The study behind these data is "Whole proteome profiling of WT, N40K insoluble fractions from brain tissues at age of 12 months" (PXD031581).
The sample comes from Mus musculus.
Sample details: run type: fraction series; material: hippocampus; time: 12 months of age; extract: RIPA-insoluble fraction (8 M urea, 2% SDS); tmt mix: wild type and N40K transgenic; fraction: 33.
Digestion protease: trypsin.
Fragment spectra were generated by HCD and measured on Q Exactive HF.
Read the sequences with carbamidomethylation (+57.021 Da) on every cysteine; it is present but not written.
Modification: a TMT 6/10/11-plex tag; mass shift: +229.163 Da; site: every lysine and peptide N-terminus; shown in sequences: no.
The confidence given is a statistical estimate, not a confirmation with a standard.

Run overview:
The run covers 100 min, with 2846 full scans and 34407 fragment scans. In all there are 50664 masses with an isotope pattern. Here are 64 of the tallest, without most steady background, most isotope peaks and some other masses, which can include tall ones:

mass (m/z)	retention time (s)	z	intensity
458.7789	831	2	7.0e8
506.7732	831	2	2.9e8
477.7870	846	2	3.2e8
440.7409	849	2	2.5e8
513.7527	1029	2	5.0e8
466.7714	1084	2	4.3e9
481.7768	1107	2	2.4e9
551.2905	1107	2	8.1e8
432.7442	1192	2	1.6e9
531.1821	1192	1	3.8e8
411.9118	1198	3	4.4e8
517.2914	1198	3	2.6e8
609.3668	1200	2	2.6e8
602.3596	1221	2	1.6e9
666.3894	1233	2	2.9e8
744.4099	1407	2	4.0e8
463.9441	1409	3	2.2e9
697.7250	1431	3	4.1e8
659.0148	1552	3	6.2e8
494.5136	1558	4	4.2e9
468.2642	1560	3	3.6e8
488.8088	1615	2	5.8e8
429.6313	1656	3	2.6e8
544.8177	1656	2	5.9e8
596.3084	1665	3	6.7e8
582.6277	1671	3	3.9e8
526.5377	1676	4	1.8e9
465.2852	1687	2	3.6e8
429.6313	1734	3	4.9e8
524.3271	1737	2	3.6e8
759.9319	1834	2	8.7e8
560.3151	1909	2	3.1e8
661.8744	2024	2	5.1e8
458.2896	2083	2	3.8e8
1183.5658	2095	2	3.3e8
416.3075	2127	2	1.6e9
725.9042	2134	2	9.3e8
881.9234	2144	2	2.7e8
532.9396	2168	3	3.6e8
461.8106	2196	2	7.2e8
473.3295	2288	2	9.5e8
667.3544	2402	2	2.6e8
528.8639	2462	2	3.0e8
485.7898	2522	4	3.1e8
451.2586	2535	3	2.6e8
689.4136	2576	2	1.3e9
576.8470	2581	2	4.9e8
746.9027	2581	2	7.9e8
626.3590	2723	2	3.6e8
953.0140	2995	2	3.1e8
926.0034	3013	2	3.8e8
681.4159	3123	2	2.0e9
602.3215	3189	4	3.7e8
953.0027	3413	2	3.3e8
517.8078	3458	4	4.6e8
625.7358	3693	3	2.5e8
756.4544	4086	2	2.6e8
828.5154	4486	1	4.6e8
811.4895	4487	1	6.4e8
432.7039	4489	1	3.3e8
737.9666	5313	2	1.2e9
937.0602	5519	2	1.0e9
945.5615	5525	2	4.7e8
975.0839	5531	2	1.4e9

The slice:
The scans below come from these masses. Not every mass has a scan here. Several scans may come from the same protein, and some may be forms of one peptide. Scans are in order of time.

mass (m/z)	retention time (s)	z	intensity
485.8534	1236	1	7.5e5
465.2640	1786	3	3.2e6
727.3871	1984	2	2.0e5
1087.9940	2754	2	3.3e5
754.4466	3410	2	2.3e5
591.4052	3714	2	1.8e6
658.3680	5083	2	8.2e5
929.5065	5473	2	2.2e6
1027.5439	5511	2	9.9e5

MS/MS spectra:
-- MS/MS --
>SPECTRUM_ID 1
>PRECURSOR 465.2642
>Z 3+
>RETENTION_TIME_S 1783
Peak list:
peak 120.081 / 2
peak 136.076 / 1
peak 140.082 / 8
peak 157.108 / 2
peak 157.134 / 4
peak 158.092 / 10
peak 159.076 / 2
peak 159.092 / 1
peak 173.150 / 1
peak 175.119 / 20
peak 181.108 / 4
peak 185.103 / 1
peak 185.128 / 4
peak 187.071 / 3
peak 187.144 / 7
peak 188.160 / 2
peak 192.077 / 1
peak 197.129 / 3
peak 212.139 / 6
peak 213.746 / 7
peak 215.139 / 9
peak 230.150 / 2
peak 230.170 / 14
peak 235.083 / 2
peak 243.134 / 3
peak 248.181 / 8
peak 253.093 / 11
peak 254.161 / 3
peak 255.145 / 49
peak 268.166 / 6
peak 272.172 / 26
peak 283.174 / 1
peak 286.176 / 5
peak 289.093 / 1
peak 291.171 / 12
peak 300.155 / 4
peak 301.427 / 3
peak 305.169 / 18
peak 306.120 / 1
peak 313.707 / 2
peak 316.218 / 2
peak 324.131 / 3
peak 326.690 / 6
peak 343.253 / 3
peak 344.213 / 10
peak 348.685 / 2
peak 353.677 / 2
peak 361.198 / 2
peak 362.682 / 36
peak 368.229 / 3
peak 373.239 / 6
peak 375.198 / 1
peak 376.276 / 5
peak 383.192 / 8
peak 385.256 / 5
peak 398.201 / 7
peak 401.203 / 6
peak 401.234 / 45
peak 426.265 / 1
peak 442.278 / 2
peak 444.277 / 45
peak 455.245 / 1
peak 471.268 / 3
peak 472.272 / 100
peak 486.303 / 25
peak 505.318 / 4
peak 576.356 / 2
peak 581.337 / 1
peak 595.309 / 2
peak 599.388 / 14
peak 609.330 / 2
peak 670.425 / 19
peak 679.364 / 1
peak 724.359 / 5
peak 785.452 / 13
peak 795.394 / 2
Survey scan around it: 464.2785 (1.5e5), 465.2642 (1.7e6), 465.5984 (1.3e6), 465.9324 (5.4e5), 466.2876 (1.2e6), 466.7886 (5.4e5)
Sequence: NGAHDAITIPR [99%]
From: E3 ubiquitin-protein ligase HECW1 (Hecw1, Q8K4P8)
Annotated peaks:
175.12,y1+
272.17,y2+
385.26,y3+
486.30,y4+
599.39,y5+
670.43,y6+
785.45,y7+
344.21,b1+
401.23,b2+
472.27,b3+
609.33,b4+
305.17,b4++
724.36,b5+
362.68,b5++
795.39,b6+
398.20,b6++
157.11,y1-H2O+
158.09,y1-NH3+
254.16,y2-H2O+
255.15,y2-NH3+
368.23,y3-NH3+
455.25,b3-NH3+
353.68,b5-H2O++
316.22,a1+
373.24,a2+
444.28,a3+
581.34,a4+
157.13,AI-CO internal
159.08,DA-CO internal
185.13,AI internal
187.07,DA internal
187.14,IT-CO internal
197.13,IT-H2O internal
215.14,IT internal
253.09,HD internal
268.17,AIT-H2O internal
286.18,AIT internal
300.16,DAI internal
324.13,AHD internal
401.20,DAIT internal
230.17,whole tag

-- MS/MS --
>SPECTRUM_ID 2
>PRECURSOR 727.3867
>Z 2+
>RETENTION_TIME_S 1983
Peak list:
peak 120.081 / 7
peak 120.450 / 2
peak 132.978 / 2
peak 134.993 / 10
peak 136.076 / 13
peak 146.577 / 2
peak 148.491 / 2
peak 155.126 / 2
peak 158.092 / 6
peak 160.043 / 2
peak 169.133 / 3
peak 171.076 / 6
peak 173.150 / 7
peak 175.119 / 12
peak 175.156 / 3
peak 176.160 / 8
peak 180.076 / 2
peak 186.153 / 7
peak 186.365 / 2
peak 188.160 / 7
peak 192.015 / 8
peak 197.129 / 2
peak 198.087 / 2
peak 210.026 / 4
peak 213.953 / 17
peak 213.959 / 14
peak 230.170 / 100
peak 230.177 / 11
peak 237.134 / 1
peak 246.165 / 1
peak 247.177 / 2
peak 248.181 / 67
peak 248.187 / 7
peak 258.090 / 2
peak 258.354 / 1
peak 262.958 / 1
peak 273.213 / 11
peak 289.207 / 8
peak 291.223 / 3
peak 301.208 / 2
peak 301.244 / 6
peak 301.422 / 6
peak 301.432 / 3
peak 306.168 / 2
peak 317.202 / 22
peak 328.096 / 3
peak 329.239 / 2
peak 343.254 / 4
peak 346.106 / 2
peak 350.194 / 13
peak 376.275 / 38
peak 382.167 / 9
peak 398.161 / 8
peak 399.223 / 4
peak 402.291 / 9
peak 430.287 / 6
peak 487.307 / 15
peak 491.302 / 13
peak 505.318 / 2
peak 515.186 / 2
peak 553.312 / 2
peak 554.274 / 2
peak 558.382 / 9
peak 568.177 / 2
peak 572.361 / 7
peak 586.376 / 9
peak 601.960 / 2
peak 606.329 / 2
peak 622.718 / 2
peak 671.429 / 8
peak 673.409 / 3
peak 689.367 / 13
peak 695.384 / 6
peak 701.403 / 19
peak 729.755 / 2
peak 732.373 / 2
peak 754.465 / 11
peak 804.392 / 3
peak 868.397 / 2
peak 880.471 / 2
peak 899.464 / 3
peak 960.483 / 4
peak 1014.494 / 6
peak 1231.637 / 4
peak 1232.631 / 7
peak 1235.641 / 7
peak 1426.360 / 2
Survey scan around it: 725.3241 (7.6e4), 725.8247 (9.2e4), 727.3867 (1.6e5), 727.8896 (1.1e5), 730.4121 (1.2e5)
Sequence: SLGVDM(ox)DDK [99%]
From: GTP-binding protein 4 (Gtpbp4, Q99ME9)
Annotated peaks:
376.28,y1+
491.30,y2+
606.33,y3+
868.40,y5+
317.20,b1+
430.29,b2+
487.31,b3+
586.38,b4+
701.40,b5+
689.37,y4-CH4SO+
804.39,y5-CH4SO+
960.48,y7-CH4SO+
899.46,b7-CH4SO+
1014.49,b8-CH4SO+
289.21,a1+
402.29,a2+
558.38,a4+
673.41,a5+
695.38,precursor-CH4SO++
230.17,whole tag

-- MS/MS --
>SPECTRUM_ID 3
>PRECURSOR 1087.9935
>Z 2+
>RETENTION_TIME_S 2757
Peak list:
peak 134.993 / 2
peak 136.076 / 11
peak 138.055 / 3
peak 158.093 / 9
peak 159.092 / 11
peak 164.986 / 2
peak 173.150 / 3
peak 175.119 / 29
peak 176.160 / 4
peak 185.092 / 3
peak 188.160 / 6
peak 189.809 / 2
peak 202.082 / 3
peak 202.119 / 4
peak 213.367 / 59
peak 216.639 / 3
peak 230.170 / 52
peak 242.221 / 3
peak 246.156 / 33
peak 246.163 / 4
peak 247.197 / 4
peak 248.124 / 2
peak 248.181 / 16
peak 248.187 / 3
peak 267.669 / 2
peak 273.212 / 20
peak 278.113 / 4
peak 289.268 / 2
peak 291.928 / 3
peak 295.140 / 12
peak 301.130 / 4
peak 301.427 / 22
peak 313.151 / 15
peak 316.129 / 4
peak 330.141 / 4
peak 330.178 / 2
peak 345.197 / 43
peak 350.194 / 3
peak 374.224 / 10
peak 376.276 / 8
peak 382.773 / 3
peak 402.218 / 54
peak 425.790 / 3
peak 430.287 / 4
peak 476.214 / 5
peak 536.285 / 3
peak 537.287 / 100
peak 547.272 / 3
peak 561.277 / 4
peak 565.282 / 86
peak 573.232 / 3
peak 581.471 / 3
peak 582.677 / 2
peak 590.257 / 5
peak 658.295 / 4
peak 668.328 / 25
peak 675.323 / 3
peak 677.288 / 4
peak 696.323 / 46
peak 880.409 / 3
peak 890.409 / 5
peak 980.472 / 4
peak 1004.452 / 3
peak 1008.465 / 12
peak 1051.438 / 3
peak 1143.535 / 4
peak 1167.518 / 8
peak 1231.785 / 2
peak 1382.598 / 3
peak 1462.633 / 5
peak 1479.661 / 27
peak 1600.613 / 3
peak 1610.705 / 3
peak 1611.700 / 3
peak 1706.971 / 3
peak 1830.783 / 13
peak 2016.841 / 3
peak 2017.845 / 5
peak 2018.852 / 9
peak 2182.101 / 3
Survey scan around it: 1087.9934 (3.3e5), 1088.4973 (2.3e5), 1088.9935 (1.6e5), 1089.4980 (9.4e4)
Sequence: DGYMPSQYNSQNWEAR [99%]
From: Glutathione synthetase (Gss, P51855)
Annotated peaks:
175.12,y1+
246.16,y2+
561.28,y4+
675.32,y5+
890.41,y7+
1004.45,y8+
1167.52,y9+
1382.60,y11+
1479.66,y12+
1610.71,y13+
1830.78,y15+
345.20,b1+
402.22,b2+
565.28,b3+
696.32,b4+
880.41,b6+
1008.47,b7+
158.09,y1-NH3+
658.30,y5-NH3+
1462.63,y12-NH3+
547.27,b3-H2O+
374.22,a2+
537.29,a3+
668.33,a4+
980.47,a7+
185.09,PS internal
202.08,NS internal
278.11,YN internal
295.14,PSQ-H2O internal
301.13,NW internal
313.15,PSQ internal
316.13,WE internal
330.14,NSQ internal
476.21,PSQY internal
590.26,PSQYN internal
677.29,PSQYNS internal
136.08,Y immonium
159.09,W immonium
230.17,whole tag
1611.70,y13+ 13C

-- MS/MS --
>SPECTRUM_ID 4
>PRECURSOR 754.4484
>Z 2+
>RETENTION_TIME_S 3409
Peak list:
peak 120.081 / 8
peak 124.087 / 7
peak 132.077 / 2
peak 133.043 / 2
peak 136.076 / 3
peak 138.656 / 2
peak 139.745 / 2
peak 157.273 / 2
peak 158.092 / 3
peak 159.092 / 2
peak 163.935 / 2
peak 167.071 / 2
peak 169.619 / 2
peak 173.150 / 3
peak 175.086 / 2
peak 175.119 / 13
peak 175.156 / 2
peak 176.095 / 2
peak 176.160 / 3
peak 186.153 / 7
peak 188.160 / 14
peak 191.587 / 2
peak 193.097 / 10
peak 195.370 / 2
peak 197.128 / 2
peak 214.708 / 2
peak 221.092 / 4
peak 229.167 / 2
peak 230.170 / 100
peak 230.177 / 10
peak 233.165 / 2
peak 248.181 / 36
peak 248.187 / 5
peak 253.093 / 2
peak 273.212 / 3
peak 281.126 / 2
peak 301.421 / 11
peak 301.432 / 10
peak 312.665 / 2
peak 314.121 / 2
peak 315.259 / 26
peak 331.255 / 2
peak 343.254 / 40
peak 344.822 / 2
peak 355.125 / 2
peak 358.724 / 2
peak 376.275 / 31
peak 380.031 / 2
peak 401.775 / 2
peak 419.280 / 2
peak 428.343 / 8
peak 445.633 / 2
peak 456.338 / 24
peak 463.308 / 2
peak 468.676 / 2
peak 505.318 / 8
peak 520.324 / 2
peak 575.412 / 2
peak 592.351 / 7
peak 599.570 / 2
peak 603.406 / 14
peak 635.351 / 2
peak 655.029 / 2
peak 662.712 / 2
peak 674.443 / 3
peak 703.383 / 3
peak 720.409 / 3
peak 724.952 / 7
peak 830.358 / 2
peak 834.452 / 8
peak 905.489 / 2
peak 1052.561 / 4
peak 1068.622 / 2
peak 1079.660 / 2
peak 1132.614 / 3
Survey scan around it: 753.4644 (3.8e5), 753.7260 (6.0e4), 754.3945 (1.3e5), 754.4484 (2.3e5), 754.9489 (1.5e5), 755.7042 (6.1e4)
Sequence: LLFANQSEK [99%]
From: NADH-cytochrome b5 reductase 3 (Cyb5r3, Q9DCN2)
Annotated peaks:
376.28,y1+
505.32,y2+
592.35,y3+
720.41,y4+
834.45,y5+
905.49,y6+
1052.56,y7+
343.25,b1+
456.34,b2+
603.41,b3+
674.44,b4+
1132.61,b8+
703.38,y4-NH3+
315.26,a1+
428.34,a2+
575.41,a3+
120.08,F immonium
230.17,whole tag

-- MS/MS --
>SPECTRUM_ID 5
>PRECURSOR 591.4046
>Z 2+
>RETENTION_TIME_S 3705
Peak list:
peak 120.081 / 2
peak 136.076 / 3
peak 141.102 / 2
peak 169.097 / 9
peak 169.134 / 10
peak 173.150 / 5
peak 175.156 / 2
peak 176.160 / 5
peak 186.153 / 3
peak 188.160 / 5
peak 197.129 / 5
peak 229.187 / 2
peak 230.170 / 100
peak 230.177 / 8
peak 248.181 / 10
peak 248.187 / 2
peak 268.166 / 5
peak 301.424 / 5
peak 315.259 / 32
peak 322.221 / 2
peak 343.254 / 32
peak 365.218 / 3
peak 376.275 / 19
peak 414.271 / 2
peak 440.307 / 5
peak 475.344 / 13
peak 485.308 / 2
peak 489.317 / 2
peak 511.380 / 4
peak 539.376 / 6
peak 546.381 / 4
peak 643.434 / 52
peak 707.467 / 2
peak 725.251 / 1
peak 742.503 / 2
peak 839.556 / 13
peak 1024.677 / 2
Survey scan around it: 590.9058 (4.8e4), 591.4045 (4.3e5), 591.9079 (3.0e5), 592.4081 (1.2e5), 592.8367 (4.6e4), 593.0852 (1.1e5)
Sequence: LPVPAVK [99%]
From: Carnitine O-palmitoyltransferase 1, liver isoform (Cpt1a, P97742)
Annotated peaks:
376.28,y1+
475.34,y2+
546.38,y3+
643.43,y4+
322.22,y4++
742.50,y5+
839.56,y6+
343.25,b1+
440.31,b2+
539.38,b3+
707.47,b5+
315.26,a1+
511.38,a3+
141.10,PA-CO internal
169.10,PA internal
169.13,PV-CO internal
197.13,PV internal
268.17,VPA internal
365.22,PVPA internal
230.17,whole tag

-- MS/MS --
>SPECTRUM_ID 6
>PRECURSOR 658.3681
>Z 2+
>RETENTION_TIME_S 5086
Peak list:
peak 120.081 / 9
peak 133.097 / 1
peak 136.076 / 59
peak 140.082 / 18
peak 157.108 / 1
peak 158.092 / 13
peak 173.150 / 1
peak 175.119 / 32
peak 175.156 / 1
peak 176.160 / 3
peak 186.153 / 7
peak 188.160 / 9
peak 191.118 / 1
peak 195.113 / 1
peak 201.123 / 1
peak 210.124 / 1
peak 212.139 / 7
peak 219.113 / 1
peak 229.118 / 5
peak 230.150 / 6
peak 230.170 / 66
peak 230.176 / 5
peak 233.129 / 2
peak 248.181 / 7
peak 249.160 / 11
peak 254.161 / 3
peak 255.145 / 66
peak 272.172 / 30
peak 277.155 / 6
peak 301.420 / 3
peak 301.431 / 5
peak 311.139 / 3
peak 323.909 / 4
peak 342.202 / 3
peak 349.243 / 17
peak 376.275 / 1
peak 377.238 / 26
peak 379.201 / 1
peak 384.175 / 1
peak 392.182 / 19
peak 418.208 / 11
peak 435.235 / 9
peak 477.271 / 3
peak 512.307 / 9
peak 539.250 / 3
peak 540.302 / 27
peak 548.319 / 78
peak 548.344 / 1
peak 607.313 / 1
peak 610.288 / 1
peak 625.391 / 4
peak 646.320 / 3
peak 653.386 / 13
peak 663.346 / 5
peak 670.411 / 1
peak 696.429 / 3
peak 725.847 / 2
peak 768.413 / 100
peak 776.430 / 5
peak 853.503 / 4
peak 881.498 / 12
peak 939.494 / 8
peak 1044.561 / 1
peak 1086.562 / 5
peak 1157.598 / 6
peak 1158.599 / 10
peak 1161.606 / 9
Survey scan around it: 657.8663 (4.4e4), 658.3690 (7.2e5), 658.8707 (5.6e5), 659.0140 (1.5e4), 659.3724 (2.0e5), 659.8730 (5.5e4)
Sequence: FYLDLYPR [99%]
From: Neurolysin, mitochondrial (Nln, Q91YP2) (or a close relative)
Annotated peaks:
175.12,y1+
272.17,y2+
435.24,y3+
548.32,y4+
663.35,y5+
776.43,y6+
939.49,y7+
377.24,b1+
540.30,b2+
653.39,b3+
768.41,b4+
881.50,b5+
1044.56,b6+
157.11,y1-H2O+
158.09,y1-NH3+
254.16,y2-H2O+
255.15,y2-NH3+
418.21,y3-NH3+
646.32,y5-NH3+
349.24,a1+
512.31,a2+
625.39,a3+
853.50,a5+
201.12,LD-CO internal
229.12,LD internal
249.16,YL-CO internal
277.16,YL internal
342.20,LDL internal
392.18,YLD internal
120.08,F immonium
136.08,Y immonium
230.17,whole tag

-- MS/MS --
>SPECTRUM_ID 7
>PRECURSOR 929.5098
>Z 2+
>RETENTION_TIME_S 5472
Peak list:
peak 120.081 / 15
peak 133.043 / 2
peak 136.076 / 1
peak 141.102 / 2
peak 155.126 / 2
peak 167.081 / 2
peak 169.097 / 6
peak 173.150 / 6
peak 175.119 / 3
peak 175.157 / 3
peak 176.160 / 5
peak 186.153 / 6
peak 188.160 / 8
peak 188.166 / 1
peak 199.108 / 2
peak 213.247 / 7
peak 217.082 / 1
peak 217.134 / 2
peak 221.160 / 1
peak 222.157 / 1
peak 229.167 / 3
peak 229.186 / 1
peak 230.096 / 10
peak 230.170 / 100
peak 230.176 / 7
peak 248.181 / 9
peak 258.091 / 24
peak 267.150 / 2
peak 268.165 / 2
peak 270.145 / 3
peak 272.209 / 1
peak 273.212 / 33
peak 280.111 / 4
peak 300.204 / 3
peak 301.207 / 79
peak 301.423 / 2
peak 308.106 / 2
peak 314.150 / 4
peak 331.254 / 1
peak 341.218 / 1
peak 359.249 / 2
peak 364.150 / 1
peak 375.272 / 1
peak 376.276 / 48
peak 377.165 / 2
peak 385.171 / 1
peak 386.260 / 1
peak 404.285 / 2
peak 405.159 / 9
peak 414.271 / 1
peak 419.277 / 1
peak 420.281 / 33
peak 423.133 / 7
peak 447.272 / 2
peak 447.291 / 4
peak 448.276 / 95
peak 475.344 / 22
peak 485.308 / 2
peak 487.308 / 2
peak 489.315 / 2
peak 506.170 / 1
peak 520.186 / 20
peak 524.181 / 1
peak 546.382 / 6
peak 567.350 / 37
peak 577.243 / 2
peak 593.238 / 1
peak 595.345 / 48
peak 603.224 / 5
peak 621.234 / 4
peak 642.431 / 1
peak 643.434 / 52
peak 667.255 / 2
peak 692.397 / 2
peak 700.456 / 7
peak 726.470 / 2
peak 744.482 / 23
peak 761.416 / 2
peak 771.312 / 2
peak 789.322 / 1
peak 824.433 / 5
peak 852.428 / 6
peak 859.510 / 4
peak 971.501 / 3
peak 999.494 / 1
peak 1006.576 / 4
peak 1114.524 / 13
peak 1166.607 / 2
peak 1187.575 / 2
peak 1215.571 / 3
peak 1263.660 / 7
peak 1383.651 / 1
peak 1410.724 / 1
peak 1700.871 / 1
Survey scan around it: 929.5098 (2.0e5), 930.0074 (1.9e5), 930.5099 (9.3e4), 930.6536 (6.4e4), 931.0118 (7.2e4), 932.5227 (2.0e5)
Sequence: AFFPCFDTPAVK [90%]
From: Aminopeptidase B (Rnpep, Q8VCT3)
Annotated peaks:
376.28,y1+
475.34,y2+
546.38,y3+
643.43,y4+
744.48,y5+
859.51,y6+
1006.58,y7+
1166.61,y8+
1263.66,y9+
1410.72,y10+
301.21,b1+
448.28,b2+
595.35,b3+
692.40,b4+
852.43,b5+
999.49,b6+
1114.52,b7+
1215.57,b8+
1383.65,b10+
359.25,y1-NH3+
726.47,y5-H2O+
273.21,a1+
420.28,a2+
567.35,a3+
824.43,a5+
971.50,a6+
1187.58,a8+
141.10,PA-CO internal
169.10,PA internal
199.11,TP internal
217.08,DT internal
230.10,PC-CO internal
258.09,PC internal
268.17,PAV internal
270.15,TPA internal
280.11,CF-CO internal
308.11,CF internal
364.15,FDT internal
385.17,DTPA internal
405.16,FPC internal
423.13,CFD internal
520.19,PCFD internal
524.18,CFDT internal
621.23,PCFDT internal
120.08,F immonium
133.04,C(cam) immonium
230.17,whole tag

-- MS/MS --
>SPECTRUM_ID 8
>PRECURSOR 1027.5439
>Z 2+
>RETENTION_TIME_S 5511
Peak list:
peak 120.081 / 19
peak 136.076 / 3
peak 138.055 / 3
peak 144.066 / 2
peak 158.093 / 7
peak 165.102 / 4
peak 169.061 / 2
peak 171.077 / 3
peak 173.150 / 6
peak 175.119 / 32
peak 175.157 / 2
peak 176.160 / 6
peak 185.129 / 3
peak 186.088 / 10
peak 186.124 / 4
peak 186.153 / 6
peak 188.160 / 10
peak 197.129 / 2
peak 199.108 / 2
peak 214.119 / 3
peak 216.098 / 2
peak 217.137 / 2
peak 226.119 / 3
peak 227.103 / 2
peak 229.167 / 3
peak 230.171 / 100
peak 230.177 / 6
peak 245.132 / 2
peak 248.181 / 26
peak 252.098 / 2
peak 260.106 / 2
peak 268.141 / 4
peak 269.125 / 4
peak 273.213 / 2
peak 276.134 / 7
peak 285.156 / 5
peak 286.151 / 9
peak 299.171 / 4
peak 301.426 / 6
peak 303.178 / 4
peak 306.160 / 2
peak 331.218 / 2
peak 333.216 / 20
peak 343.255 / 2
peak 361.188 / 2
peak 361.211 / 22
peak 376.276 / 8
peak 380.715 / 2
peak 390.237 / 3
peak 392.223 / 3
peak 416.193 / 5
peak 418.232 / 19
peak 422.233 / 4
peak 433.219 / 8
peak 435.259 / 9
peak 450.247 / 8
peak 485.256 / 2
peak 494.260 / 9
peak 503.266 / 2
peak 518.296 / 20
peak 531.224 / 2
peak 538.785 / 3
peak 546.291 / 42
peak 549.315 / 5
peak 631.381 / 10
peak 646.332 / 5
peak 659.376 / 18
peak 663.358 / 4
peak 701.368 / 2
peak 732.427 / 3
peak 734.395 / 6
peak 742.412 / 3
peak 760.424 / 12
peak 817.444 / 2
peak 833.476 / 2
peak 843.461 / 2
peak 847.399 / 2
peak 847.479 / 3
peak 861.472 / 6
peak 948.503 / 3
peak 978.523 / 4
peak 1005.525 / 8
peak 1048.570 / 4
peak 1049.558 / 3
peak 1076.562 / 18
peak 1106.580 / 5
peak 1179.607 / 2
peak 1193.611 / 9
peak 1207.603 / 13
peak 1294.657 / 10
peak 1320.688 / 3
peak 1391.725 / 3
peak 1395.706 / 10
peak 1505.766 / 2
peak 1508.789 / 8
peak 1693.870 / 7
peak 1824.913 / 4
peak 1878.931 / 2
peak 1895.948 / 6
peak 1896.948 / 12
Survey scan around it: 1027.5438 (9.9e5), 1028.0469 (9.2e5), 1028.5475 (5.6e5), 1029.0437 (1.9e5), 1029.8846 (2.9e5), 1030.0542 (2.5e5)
Sequence: MGQLTTSGAMLANVFQR [99%]
From: RAB11-binding protein RELCH (Relch, Q148V7)
Annotated peaks:
175.12,y1+
303.18,y2+
450.25,y3+
549.32,y4+
663.36,y5+
734.40,y6+
847.48,y7+
978.52,y8+
1049.56,y9+
1106.58,y10+
1193.61,y11+
1294.66,y12+
1395.71,y13+
1508.79,y14+
1693.87,y16+
361.21,b1+
418.23,b2+
546.29,b3+
659.38,b4+
760.42,b5+
861.47,b6+
948.50,b7+
1005.53,b8+
1076.56,b9+
1207.60,b10+
1320.69,b11+
1391.73,b12+
1505.77,b13+
158.09,y1-NH3+
286.15,y2-NH3+
433.22,y3-NH3+
646.33,y5-NH3+
742.41,b5-H2O+
843.46,b6-H2O+
333.22,a1+
390.24,a2+
518.30,a3+
631.38,a4+
732.43,a5+
833.48,a6+
1048.57,a9+
1179.61,a10+
185.13,LA internal
186.09,GQ internal
186.12,NV-CO internal
214.12,NV internal
216.10,SGA internal
217.14,ML-CO internal
245.13,ML internal
260.11,GAM internal
276.13,FQ internal
285.16,ANV internal
299.17,GQL internal
361.19,NVF internal
120.08,F immonium
230.17,whole tag

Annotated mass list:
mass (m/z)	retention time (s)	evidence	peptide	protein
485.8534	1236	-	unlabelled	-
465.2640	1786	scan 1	NGAHDAITIPR	Hecw1
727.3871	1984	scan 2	SLGVDM(ox)DDK	Gtpbp4
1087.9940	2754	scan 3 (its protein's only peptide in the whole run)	DGYMPSQYNSQNWEAR	Gss (rests on one peptide)
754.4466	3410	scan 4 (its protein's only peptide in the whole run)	LLFANQSEK	Cyb5r3 (rests on one peptide)
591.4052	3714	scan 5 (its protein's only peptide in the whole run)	LPVPAVK	Cpt1a (rests on one peptide)
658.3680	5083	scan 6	FYLDLYPR	Nln (or a close relative)
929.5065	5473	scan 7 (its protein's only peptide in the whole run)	AFFPCFDTPAVK	Rnpep (rests on one peptide)
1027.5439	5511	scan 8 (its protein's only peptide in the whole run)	MGQLTTSGAMLANVFQR	Relch (rests on one peptide)